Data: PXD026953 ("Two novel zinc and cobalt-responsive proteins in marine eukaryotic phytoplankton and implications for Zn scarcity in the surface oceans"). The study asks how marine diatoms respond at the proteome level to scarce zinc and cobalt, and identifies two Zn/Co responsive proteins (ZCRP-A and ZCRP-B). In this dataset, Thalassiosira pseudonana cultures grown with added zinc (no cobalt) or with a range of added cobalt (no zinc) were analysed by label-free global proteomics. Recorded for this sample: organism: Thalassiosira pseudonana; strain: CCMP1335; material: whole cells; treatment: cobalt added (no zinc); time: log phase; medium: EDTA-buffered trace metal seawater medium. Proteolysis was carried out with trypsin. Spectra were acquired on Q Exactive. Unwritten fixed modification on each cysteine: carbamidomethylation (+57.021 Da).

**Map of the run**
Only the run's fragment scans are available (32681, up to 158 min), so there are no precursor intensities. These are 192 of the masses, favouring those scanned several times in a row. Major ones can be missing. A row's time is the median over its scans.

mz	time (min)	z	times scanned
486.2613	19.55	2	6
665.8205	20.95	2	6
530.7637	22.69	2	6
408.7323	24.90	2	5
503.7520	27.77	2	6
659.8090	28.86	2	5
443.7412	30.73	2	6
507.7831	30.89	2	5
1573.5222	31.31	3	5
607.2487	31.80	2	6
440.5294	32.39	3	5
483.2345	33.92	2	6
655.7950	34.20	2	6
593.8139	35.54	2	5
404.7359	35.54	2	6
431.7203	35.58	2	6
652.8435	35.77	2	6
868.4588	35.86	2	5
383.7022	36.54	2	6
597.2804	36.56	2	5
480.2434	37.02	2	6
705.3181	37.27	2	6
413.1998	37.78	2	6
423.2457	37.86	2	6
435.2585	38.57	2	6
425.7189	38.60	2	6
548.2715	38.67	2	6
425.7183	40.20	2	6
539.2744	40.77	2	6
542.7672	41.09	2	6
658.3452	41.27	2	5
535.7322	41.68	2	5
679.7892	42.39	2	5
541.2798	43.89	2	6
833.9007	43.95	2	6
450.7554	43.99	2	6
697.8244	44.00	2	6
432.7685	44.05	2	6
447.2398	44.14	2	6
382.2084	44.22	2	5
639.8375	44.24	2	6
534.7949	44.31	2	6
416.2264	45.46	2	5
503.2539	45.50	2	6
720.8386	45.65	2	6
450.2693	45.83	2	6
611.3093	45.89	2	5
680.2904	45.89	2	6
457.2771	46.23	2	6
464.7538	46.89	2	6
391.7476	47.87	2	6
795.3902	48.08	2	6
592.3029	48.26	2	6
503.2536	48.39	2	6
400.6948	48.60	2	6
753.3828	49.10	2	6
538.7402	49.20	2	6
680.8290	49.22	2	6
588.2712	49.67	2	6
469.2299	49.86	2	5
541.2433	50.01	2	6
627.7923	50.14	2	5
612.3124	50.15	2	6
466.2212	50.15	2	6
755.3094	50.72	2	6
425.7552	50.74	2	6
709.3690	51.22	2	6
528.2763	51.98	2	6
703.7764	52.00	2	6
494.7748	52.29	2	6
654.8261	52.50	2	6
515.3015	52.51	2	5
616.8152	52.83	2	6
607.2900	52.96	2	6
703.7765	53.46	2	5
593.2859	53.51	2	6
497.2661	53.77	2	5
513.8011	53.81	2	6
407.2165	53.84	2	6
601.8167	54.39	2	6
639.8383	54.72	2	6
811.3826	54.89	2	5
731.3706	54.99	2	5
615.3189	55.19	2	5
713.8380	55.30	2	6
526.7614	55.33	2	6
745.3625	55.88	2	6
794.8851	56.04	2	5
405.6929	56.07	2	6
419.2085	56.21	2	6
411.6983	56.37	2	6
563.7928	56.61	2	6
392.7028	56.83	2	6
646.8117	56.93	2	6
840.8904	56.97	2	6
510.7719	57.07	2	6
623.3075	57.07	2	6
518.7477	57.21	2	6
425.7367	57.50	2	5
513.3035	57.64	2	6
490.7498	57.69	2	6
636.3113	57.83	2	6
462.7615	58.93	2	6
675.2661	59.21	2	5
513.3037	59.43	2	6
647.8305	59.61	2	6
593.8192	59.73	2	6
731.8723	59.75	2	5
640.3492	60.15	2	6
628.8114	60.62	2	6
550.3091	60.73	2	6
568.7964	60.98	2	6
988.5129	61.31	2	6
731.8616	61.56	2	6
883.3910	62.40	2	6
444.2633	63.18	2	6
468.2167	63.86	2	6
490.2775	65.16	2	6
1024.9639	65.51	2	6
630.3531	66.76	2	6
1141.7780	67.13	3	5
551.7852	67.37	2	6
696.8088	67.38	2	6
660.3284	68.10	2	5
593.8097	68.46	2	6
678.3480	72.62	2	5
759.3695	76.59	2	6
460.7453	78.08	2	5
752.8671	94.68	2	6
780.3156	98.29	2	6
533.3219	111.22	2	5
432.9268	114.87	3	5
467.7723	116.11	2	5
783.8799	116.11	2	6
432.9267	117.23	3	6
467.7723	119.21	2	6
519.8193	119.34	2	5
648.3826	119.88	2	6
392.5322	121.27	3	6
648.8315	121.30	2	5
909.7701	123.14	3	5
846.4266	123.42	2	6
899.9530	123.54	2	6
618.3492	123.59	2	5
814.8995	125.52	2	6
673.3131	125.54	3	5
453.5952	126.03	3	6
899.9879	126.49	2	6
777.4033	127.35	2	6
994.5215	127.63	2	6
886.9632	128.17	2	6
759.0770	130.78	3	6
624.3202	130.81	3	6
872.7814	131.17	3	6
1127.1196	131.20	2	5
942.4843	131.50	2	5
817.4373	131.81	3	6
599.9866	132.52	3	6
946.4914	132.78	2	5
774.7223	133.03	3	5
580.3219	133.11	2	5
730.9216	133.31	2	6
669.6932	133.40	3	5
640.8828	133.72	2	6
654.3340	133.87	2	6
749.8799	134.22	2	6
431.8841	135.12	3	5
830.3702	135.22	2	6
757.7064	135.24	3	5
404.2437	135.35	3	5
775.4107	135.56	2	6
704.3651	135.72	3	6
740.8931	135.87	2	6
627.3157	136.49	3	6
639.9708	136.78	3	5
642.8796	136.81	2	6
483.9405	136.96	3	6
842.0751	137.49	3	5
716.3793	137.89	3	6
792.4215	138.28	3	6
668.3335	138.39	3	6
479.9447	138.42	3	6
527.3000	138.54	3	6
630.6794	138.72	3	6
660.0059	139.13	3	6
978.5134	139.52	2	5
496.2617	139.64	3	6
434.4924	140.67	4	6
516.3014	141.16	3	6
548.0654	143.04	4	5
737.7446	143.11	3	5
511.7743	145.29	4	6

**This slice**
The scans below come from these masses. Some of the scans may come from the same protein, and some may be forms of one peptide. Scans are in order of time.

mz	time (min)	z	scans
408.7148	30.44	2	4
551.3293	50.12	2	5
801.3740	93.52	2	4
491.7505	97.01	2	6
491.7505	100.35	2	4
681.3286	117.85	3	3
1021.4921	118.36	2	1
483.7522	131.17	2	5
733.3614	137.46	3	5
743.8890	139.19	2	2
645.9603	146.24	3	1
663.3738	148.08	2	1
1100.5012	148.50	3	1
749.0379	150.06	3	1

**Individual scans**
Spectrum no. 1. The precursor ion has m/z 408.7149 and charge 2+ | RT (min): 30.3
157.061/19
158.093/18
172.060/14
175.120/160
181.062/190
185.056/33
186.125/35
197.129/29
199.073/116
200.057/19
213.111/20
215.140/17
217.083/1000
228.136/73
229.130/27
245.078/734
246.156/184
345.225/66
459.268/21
Fragment matches: 158.09 = y1-NH3; 175.12 = y1; 217.08 = a2; 228.14 = int IN; 229.13 = y2-NH3; 245.08 = b2; 246.16 = y2; 345.23 = y3; 459.27 = y4
Candidate sequences: {"DEINVAR": "almost certain"}
From: Solute-binding protein family 5 domain-containing protein (THAPSDRAFT_bd938, B8LEL7, Thalassiosira pseudonana)

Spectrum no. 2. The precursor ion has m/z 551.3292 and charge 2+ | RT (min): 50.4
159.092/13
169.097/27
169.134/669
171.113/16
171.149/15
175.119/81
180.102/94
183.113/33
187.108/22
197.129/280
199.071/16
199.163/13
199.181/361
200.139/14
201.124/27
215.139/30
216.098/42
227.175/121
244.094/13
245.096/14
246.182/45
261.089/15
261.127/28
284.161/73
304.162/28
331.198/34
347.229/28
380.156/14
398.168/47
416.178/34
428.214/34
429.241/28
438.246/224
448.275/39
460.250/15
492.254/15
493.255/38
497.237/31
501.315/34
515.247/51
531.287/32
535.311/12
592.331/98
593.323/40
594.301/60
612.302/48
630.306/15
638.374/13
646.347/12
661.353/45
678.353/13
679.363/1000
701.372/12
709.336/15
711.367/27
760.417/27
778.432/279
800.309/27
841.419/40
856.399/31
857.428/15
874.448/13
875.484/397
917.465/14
Fragment matches: 169.10 = int VS-H2O; 169.13 = int PV-CO; 183.11 = int TV-H2O; 187.11 = int VS; 197.13 = int PV; 199.18 = a2; 201.12 = int TV; 227.18 = b2; 246.18 = y2; 284.16 = int PVS; 347.23 = y3; 428.21 = int PVSGS; 429.24 = y9-H2O²⁺; 438.25 = y9²⁺; 448.28 = y4; 535.31 = y5; 592.33 = y6; 661.35 = y7-H2O; 679.36 = y7; 760.42 = y8-H2O; 778.43 = y8; 875.48 = y9
Candidate sequences: {"LLPVSGSTTVK": "almost certain"}
From: Solute-binding protein family 5 domain-containing protein (THAPSDRAFT_bd938, B8LEL7, Thalassiosira pseudonana)

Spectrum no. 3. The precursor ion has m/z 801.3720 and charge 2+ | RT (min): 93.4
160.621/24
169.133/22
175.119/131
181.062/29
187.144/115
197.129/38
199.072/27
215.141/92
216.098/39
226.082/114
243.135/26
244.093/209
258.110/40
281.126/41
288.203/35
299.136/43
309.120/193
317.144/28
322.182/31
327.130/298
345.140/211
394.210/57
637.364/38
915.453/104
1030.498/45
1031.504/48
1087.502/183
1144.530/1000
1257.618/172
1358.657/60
Fragment matches: 175.12 = y1; 187.14 = int TI-CO; 197.13 = int TI-H2O; 215.14 = int TI; 216.10 = a2; 226.08 = b2-H2O; 244.09 = b2; 288.20 = y2; 317.14 = a3; 327.13 = b3-H2O; 345.14 = b3; 637.36 = y5; 915.45 = y7; 1030.50 = y8; 1031.50 = y8 13C; 1087.50 = y9; 1144.53 = y10; 1257.62 = y11; 1358.66 = y12
Candidate sequences: {"ENTIGGDDYTFTLR": "almost certain"}
From: Solute-binding protein family 5 domain-containing protein (THAPSDRAFT_bd938, B8LEL7, Thalassiosira pseudonana)

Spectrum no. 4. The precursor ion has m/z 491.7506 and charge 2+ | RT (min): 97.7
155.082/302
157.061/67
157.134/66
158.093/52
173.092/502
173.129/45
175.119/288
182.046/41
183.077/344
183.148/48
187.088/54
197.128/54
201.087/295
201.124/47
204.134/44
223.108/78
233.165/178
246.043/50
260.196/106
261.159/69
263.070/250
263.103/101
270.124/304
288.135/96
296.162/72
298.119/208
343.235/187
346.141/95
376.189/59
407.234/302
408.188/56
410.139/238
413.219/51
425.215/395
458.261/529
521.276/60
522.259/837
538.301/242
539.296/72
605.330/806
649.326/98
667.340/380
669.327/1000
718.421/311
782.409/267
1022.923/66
Fragment matches: 173.09 = a2; 183.08 = b2-H2O; 201.09 = b2; 260.20 = y2; 296.16 = b3-H2O; 343.24 = y3-CH4SO; 376.19 = int LFD; 407.23 = y3; 410.14 = int FDM[Oxidation]; 458.26 = y4-CH4SO; 522.26 = y4; 605.33 = y5-CH4SO; 669.33 = y5; 782.41 = y6
Candidate sequences: {"EALFDM[Oxidation]IK": "almost certain"}
From: Solute-binding protein family 5 domain-containing protein (THAPSDRAFT_bd938, B8LEL7, Thalassiosira pseudonana)

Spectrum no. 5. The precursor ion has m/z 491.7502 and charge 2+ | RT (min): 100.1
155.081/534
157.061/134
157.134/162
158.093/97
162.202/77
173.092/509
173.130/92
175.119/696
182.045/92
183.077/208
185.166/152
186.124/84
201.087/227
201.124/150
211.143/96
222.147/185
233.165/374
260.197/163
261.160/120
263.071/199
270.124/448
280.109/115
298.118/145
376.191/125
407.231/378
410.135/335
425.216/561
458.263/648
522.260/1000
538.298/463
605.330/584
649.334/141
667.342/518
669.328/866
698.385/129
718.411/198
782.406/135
The same precursor as scan 4, but 2 min later. Recurring here: scan 4's b2, y2, y3, y4, y5 and y6.
Fragment matches: 173.09 = a2; 183.08 = b2-H2O; 201.09 = b2; 260.20 = y2; 407.23 = y3; 410.14 = int FDM[Oxidation]; 458.26 = y4-CH4SO; 522.26 = y4; 605.33 = y5-CH4SO; 669.33 = y5; 718.41 = y6-CH4SO; 782.41 = y6
Candidate sequences: {"EALFDM[Oxidation]IK": "almost certain"}
From: Solute-binding protein family 5 domain-containing protein (THAPSDRAFT_bd938, B8LEL7, Thalassiosira pseudonana)

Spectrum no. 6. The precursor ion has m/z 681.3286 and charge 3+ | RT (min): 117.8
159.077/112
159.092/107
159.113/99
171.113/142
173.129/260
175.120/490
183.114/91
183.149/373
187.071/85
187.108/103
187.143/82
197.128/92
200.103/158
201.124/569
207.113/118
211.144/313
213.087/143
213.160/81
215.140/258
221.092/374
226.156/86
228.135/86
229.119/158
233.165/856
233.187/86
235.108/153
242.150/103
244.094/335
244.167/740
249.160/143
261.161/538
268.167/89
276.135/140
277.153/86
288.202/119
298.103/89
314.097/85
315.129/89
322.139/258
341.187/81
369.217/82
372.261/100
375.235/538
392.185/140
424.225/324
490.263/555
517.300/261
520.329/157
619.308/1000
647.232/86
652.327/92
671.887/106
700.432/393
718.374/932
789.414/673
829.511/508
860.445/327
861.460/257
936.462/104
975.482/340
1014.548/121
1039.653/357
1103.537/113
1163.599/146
Fragment matches: 159.08 = int DA-CO; 171.11 = int AV; 173.13 = int SI-CO; 175.12 = y1; 183.11 = int SI-H2O; 187.07 = int DA; 200.10 = int AQ; 201.12 = int SI; 229.12 = int LD; 233.17 = a2; 242.15 = int AAV; 244.09 = int QD; 261.16 = b2; 288.20 = y2; 315.13 = int AQD; 375.24 = y3; 392.19 = int YLD; 424.23 = b3; 490.26 = y4; 619.31 = y5; 718.37 = y6; 789.41 = y7; 860.45 = y8; 975.48 = y9; 1103.54 = y10
Candidate sequences: {"FIYLDSEAQDAAVEDSIR": "almost certain"}
From: Solute-binding protein family 5 domain-containing protein (THAPSDRAFT_bd938, B8LEL7, Thalassiosira pseudonana)

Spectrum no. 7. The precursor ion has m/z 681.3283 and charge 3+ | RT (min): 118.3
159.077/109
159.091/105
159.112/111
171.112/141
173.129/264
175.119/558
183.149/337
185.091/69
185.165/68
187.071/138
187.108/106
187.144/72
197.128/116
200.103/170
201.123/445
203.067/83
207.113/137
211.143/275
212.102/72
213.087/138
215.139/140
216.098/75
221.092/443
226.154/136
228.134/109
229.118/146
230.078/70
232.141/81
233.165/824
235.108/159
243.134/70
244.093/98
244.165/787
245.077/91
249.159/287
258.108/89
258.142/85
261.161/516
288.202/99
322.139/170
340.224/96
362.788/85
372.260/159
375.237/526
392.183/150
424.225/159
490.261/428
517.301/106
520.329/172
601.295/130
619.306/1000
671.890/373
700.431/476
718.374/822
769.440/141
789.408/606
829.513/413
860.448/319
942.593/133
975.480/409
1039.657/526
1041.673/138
The same precursor as scan 6 and at about the same time. Recurring here: scan 6's y2, y3, y4, y5, y6, y7, y8 and y9.
Fragment matches: 159.08 = int DA-CO; 171.11 = int AV; 173.13 = int SI-CO; 175.12 = y1; 187.07 = int DA; 200.10 = int AQ; 201.12 = int SI; 203.07 = int DS; 216.10 = int QD-CO; 229.12 = int LD; 233.17 = a2; 244.09 = int QD; 245.08 = int ED; 258.11 = int DAA; 261.16 = b2; 288.20 = y2; 375.24 = y3; 392.18 = int YLD; 424.23 = b3; 490.26 = y4; 601.30 = y5-H2O; 619.31 = y5; 718.37 = y6; 789.41 = y7; 860.45 = y8; 975.48 = y9
Candidate sequences: {"FIYLDSEAQDAAVEDSIR": "almost certain"}
From: Solute-binding protein family 5 domain-containing protein (THAPSDRAFT_bd938, B8LEL7, Thalassiosira pseudonana)

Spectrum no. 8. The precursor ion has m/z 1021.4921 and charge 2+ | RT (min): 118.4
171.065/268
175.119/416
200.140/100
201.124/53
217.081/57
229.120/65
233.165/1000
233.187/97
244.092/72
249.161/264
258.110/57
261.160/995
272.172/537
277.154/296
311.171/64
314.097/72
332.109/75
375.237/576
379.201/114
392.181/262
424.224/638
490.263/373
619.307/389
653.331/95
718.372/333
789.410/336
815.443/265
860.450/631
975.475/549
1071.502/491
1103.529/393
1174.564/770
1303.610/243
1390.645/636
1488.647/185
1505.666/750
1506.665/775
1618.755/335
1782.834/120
Same neutral mass as scan 6, at another charge. Shared peaks include scan 6's y3, y4, y5, y6, y7, y8, y9 and y10.
Fragment matches: 175.12 = y1; 201.12 = int SI; 217.08 = int SE; 229.12 = int LD; 233.17 = a2; 244.09 = int QD; 249.16 = int IY-CO; 258.11 = int DAA; 261.16 = b2; 277.15 = int IY; 314.10 = int DSE-H2O; 332.11 = int DSE; 375.24 = y3; 392.18 = int YLD; 424.22 = b3; 490.26 = y4; 619.31 = y5; 718.37 = y6; 789.41 = y7; 860.45 = y8; 975.48 = y9; 1103.53 = y10; 1174.56 = y11; 1303.61 = y12; 1390.65 = y13; 1488.65 = y14-NH3; 1505.67 = y14; 1506.67 = y14 13C; 1618.76 = y15
Candidate sequences: {"FIYLDSEAQDAAVEDSIR": "almost certain"}
From: Solute-binding protein family 5 domain-containing protein (THAPSDRAFT_bd938, B8LEL7, Thalassiosira pseudonana)

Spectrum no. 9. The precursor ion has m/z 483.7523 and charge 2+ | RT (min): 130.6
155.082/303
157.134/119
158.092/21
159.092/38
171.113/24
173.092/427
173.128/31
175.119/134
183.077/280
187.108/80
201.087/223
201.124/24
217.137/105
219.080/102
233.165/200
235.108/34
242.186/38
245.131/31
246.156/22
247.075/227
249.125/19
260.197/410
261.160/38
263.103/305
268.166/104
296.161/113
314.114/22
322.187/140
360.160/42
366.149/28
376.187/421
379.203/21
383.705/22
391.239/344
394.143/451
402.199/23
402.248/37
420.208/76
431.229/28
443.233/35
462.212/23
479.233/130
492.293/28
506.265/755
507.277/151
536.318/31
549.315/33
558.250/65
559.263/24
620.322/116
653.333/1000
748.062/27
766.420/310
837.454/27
Compared with scan 5, the neutral mass is about 16.00 Da lighter. Recurring here: scan 5's b2 and y2. Moved by the same mass: that scan's y3 to 391.24, y4 to 506.27, y5 to 653.33, y6 to 766.42.
Fragment matches: 173.09 = a2; 183.08 = b2-H2O; 201.09 = b2; 217.14 = int MI-CO; 219.08 = int DM-CO; 233.17 = int LF-CO; 235.11 = int FD-CO; 242.19 = y2-H2O; 245.13 = int MI; 247.08 = int DM; 260.20 = y2; 261.16 = int LF; 263.10 = int FD; 296.16 = b3-H2O; 360.16 = int DMI; 376.19 = int LFD; 391.24 = y3; 394.14 = int FDM; 443.23 = b4-H2O; 506.27 = y4; 653.33 = y5; 766.42 = y6; 837.45 = y7
Candidate sequences: {"EALFDMIK": "almost certain"}
From: Solute-binding protein family 5 domain-containing protein (THAPSDRAFT_bd938, B8LEL7, Thalassiosira pseudonana)

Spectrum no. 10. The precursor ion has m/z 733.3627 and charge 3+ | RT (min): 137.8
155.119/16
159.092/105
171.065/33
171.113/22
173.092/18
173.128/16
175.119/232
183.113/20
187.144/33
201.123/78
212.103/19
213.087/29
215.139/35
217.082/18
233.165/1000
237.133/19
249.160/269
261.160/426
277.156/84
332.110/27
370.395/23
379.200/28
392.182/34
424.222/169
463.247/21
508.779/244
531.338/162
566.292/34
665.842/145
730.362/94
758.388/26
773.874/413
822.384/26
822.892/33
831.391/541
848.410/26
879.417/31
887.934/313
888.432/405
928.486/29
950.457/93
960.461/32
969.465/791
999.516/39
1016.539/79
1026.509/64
Against scan 8, the neutral mass is about 156.10 Da heavier. The peaks in common include that scan's b2, b3 and y1. Moved by the same mass: scan 8's y3 to 531.34 (y4 here).
Fragment matches: 171.11 = int AV; 173.13 = int SI-CO; 175.12 = y1; 183.11 = int SI-H2O; 201.12 = int SI; 217.08 = int SE; 233.17 = a2; 249.16 = int IY-CO; 261.16 = b2; 277.16 = int IY; 332.11 = int DSE; 379.20 = y6-H2O²⁺; 392.18 = int YLD; 424.22 = b3; 508.78 = y9²⁺; 531.34 = y4; 566.29 = y10²⁺; 665.84 = y12²⁺; 730.36 = y13²⁺; 773.87 = y14²⁺; 822.38 = y15-H2O²⁺; 822.89 = y15-H2O²⁺ 13C; 831.39 = y15²⁺; 879.42 = y16-NH3²⁺; 887.93 = y16²⁺; 888.43 = y16²⁺ 13C; 928.49 = y8-NH3; 960.46 = y17-H2O²⁺; 969.47 = y17²⁺; 999.52 = y9-NH3
Candidate sequences: {"FIYLDSEAQDAAVEDSIRR": "almost certain"}
From: Solute-binding protein family 5 domain-containing protein (THAPSDRAFT_bd938, B8LEL7, Thalassiosira pseudonana)

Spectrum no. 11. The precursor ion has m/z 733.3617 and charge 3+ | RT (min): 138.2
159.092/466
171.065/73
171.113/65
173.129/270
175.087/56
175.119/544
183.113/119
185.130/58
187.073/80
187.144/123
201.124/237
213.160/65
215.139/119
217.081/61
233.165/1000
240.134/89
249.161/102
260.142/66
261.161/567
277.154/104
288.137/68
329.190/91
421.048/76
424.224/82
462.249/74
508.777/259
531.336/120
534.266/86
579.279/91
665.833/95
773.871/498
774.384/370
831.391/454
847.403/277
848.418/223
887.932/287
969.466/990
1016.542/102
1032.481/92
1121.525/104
The same precursor as scan 10 and at about the same time. The peaks in common include scan 10's y1, y4, y9²⁺, y12²⁺, y14²⁺, y15²⁺, y16²⁺ and y17²⁺.
Fragment matches: 171.11 = int AV; 173.13 = int SI-CO; 175.12 = y1; 183.11 = int SI-H2O; 187.07 = int DA; 201.12 = int SI; 217.08 = int SE; 233.17 = a2; 249.16 = int IY-CO; 261.16 = b2; 277.15 = int IY; 424.22 = b3; 508.78 = y9²⁺; 531.34 = y4; 665.83 = y12²⁺; 773.87 = y14²⁺; 831.39 = y15²⁺; 887.93 = y16²⁺; 969.47 = y17²⁺; 1016.54 = y9
Candidate sequences: {"FIYLDSEAQDAAVEDSIRR": "highly likely"}
From: Solute-binding protein family 5 domain-containing protein (THAPSDRAFT_bd938, B8LEL7, Thalassiosira pseudonana)

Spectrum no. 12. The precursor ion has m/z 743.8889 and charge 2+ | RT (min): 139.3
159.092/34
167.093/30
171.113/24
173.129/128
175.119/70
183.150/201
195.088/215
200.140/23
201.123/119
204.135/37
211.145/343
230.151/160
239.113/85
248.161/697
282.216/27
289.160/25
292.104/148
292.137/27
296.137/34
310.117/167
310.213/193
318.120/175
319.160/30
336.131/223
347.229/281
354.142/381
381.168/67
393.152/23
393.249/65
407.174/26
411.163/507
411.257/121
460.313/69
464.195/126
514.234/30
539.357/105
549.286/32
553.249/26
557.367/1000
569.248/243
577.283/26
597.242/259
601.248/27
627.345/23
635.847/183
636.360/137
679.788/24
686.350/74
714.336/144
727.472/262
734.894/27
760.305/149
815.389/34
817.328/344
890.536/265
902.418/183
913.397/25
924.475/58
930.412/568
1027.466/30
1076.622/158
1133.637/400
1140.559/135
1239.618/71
Fragment matches: 159.09 = W immonium; 167.09 = int HG-CO; 171.11 = int GI; 173.13 = int VT-CO; 183.15 = int IP-CO; 195.09 = int HG; 201.12 = int VT; 211.15 = int IP; 230.15 = y2-H2O; 239.11 = int TH; 248.16 = y2; 296.14 = int THG; 310.21 = int PLV; 336.13 = b3-H2O; 347.23 = y3; 354.14 = b3; 381.17 = int HGW; 393.15 = b4-H2O; 407.17 = int GWY; 411.16 = b4; 411.26 = int PLVT; 460.31 = y4; 464.20 = int GWYG; 514.23 = b9²⁺; 539.36 = y5-H2O; 557.37 = y5; 569.25 = a5; 597.24 = b5; 627.35 = y11-NH3²⁺; 635.85 = y11²⁺; 727.47 = y7; 760.31 = b6; 817.33 = b7; 890.54 = y8; 902.42 = a8; 930.41 = b8; 1027.47 = b9; 1076.62 = y9; 1133.64 = y10; 1140.56 = b10; 1239.62 = b11
Candidate sequences: {"DTHGWYGIPLVTK": "almost certain"}
From: Solute-binding protein family 5 domain-containing protein (THAPSDRAFT_bd938, B8LEL7, Thalassiosira pseudonana)

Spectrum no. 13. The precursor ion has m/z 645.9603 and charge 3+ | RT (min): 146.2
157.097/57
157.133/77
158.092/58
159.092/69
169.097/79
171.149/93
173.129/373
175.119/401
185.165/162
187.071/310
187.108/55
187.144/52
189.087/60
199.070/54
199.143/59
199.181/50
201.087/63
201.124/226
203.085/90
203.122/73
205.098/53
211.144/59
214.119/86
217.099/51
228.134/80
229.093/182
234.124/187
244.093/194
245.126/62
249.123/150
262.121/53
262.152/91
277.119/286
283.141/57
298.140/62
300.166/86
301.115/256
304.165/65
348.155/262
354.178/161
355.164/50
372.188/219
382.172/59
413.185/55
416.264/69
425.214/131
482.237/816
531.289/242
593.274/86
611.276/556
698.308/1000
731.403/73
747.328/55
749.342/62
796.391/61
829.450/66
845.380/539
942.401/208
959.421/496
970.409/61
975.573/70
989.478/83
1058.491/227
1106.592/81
Fragment matches: 157.10 = int GV; 158.09 = y1-NH3; 175.12 = y1; 187.07 = int GE; 201.09 = int EA; 203.09 = int AM; 214.12 = int VN; 234.12 = int NF-CO; 244.09 = b3; 245.13 = y2-NH3; 249.12 = int FE-CO; 262.12 = int NF; 262.15 = y2; 277.12 = int FE; 301.12 = b4; 304.17 = int GVF; 348.16 = int FEA; 382.17 = b5-H2O; 425.21 = y3; 482.24 = y4; 593.27 = y5-H2O; 611.28 = y5; 698.31 = y6; 747.33 = b8; 845.38 = y7; 942.40 = y8-NH3; 959.42 = y8; 1058.49 = y9
Candidate sequences: {"GGEGVFEAMVNFSEGYSR": "almost certain"}
From: Solute-binding protein family 5 domain-containing protein (THAPSDRAFT_bd938, B8LEL7, Thalassiosira pseudonana)

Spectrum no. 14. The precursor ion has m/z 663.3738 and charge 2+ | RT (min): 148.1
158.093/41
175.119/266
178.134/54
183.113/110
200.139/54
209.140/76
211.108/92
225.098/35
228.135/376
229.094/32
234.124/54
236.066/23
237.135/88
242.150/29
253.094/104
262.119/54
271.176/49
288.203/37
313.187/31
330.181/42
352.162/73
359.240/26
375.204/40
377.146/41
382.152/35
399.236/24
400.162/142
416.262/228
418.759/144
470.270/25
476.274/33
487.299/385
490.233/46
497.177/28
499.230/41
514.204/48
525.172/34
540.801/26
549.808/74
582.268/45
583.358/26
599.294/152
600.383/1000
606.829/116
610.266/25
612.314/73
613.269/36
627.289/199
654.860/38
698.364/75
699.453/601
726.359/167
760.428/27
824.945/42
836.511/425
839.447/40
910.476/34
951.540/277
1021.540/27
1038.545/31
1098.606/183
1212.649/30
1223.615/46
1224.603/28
Fragment matches: 158.09 = y1-NH3; 175.12 = y1; 200.14 = a2; 209.14 = int HV-CO; 211.11 = b2-NH3; 225.10 = int DH-CO; 228.14 = b2; 234.12 = int NF-CO; 237.14 = int HV; 242.15 = int LAG; 253.09 = int DH; 262.12 = int NF; 271.18 = y2-NH3; 288.20 = y2; 313.19 = int LAGA; 352.16 = int DHV; 359.24 = y3; 375.20 = b3; 377.15 = int NFD; 399.24 = y4-NH3; 400.16 = int FDH; 416.26 = y4; 418.76 = y8²⁺; 470.27 = y5-NH3; 476.27 = y9²⁺; 487.30 = y5; 490.23 = b4; 499.23 = int FDHV; 514.20 = int NFDH; 540.80 = y10-H2O²⁺; 549.81 = y10²⁺; 583.36 = y6-NH3; 599.29 = a5; 600.38 = y6; 606.83 = y11²⁺; 610.27 = b5-NH3; 627.29 = b5; 654.86 = p-NH3²⁺; 698.36 = a6; 699.45 = y7; 726.36 = b6; 836.51 = y8; 839.45 = b7; 910.48 = b8; 951.54 = y9; 1038.55 = b10; 1098.61 = y10; 1212.65 = y11
Candidate sequences: {"LNFDHVLAGALR": "almost certain"}
From: Solute-binding protein family 5 domain-containing protein (THAPSDRAFT_bd938, B8LEL7, Thalassiosira pseudonana)

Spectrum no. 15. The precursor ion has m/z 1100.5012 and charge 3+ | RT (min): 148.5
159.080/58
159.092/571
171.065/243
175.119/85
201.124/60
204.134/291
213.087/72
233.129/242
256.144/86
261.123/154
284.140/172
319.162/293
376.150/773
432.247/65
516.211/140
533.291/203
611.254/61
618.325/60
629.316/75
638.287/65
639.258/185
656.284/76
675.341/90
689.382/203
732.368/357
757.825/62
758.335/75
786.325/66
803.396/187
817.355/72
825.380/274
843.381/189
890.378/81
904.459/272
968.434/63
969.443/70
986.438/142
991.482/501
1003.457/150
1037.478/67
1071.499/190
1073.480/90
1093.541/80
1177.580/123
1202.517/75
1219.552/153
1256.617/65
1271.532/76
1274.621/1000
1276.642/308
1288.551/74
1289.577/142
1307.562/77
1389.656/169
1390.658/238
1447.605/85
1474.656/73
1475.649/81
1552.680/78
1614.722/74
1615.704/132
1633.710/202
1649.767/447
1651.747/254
Fragment matches: 159.09 = W immonium; 201.12 = int SL; 204.13 = y2; 213.09 = int DP; 233.13 = int PY-CO; 256.14 = int PW-CO; 261.12 = int PY; 284.14 = int PW; 319.16 = y3; 376.15 = int PYD; 432.25 = y4; 618.33 = y5; 639.26 = b6-NH3; 656.28 = b6; 675.34 = y6; 732.37 = y7; 786.33 = b7-NH3; 803.40 = y8; 817.36 = b15-NH3²⁺; 825.38 = y15²⁺; 890.38 = b8; 904.46 = y9; 986.44 = b9-NH3; 991.48 = y10; 1003.46 = b9; 1073.48 = b10-NH3; 1177.58 = y11; 1202.52 = b11-NH3; 1219.55 = b11; 1256.62 = y12-H2O; 1274.62 = y12; 1288.55 = b12-H2O; 1389.66 = y13; 1390.66 = y13 13C; 1474.66 = b13-H2O; 1475.65 = b13-NH3; 1552.68 = y14; 1633.71 = b15-NH3; 1649.77 = y15
Candidate sequences: {"QAGDFHFSLSESWGTPYDPWSTAGGWIDGK": "almost certain"}
From: Solute-binding protein family 5 domain-containing protein (THAPSDRAFT_bd938, B8LEL7, Thalassiosira pseudonana)

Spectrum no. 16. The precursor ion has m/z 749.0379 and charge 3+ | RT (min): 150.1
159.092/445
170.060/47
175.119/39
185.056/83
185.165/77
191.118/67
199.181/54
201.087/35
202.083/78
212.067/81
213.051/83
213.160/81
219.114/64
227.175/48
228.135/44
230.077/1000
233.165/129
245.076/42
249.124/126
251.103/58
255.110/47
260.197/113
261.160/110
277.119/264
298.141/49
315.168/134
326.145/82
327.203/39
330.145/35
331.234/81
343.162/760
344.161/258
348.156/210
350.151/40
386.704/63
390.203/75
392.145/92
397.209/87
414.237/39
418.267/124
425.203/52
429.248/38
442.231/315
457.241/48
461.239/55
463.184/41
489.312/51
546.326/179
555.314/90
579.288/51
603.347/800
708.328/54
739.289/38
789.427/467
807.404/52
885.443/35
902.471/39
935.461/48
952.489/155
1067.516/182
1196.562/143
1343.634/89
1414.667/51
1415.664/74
Fragment matches: 159.09 = W immonium; 185.17 = int LV-CO; 191.12 = int AF-CO; 201.09 = int EA; 202.08 = a2; 212.07 = b2-H2O; 213.05 = b2-NH3; 213.16 = int LV; 219.11 = int AF; 228.14 = int NL; 230.08 = b2; 233.17 = int IF-CO; 245.08 = int ED; 249.12 = int FE-CO; 260.20 = y2; 261.16 = int IF; 277.12 = int FE; 315.17 = a3; 327.20 = int NLV; 330.15 = int FEA-H2O; 331.23 = y3; 343.16 = b3; 348.16 = int FEA; 350.15 = int YW; 386.70 = y8-NH3²⁺; 390.20 = int IFE; 392.15 = int FED; 414.24 = a4; 418.27 = y4; 425.20 = b4-NH3; 442.23 = b4; 461.24 = int IFEA; 463.18 = int AFED; 546.33 = y6; 555.31 = b5; 603.35 = y7; 789.43 = y8; 885.44 = b8-NH3; 902.47 = b8; 935.46 = y9-NH3; 952.49 = y9; 1067.52 = y10; 1196.56 = y11; 1343.63 = y12; 1414.67 = y13; 1415.66 = y13 13C
Candidate sequences: {"DNLVIFEAFEDYWGGASAIK": "highly likely"}
From: Solute-binding protein family 5 domain-containing protein (THAPSDRAFT_bd938, B8LEL7, Thalassiosira pseudonana)

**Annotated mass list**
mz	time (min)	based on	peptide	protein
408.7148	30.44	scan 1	DEINVAR	Solute-binding protein family 5 domain-containing protein (B8LEL7)
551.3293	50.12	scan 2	LLPVSGSTTVK	Solute-binding protein family 5 domain-containing protein (B8LEL7)
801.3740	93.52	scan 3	ENTIGGDDYTFTLR	Solute-binding protein family 5 domain-containing protein (B8LEL7)
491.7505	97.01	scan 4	EALFDM[Oxidation]IK	Solute-binding protein family 5 domain-containing protein (B8LEL7)
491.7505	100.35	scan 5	EALFDM[Oxidation]IK	Solute-binding protein family 5 domain-containing protein (B8LEL7)
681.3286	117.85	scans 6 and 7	FIYLDSEAQDAAVEDSIR	Solute-binding protein family 5 domain-containing protein (B8LEL7)
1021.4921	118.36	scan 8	FIYLDSEAQDAAVEDSIR	Solute-binding protein family 5 domain-containing protein (B8LEL7)
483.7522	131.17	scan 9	EALFDMIK	Solute-binding protein family 5 domain-containing protein (B8LEL7)
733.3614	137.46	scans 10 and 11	FIYLDSEAQDAAVEDSIRR	Solute-binding protein family 5 domain-containing protein (B8LEL7)
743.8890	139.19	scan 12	DTHGWYGIPLVTK	Solute-binding protein family 5 domain-containing protein (B8LEL7)
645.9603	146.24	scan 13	GGEGVFEAMVNFSEGYSR	Solute-binding protein family 5 domain-containing protein (B8LEL7)
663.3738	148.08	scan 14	LNFDHVLAGALR	Solute-binding protein family 5 domain-containing protein (B8LEL7)
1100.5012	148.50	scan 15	QAGDFHFSLSESWGTPYDPWSTAGGWIDGK	Solute-binding protein family 5 domain-containing protein (B8LEL7)
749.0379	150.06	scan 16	DNLVIFEAFEDYWGGASAIK	Solute-binding protein family 5 domain-containing protein (B8LEL7)

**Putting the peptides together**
- Scans 1, 2, 3, 4, 5, 6, 7, 8, 9, 10, 11, 12, 13, 14, 15 and 16: 11 peptides of Solute-binding protein family 5 domain-containing protein (THAPSDRAFT_bd938, B8LEL7, Thalassiosira pseudonana). These scans cover residues 40-58, 75-137, 198-208, 265-278, 296-320 and 420-439 of its 624 residues.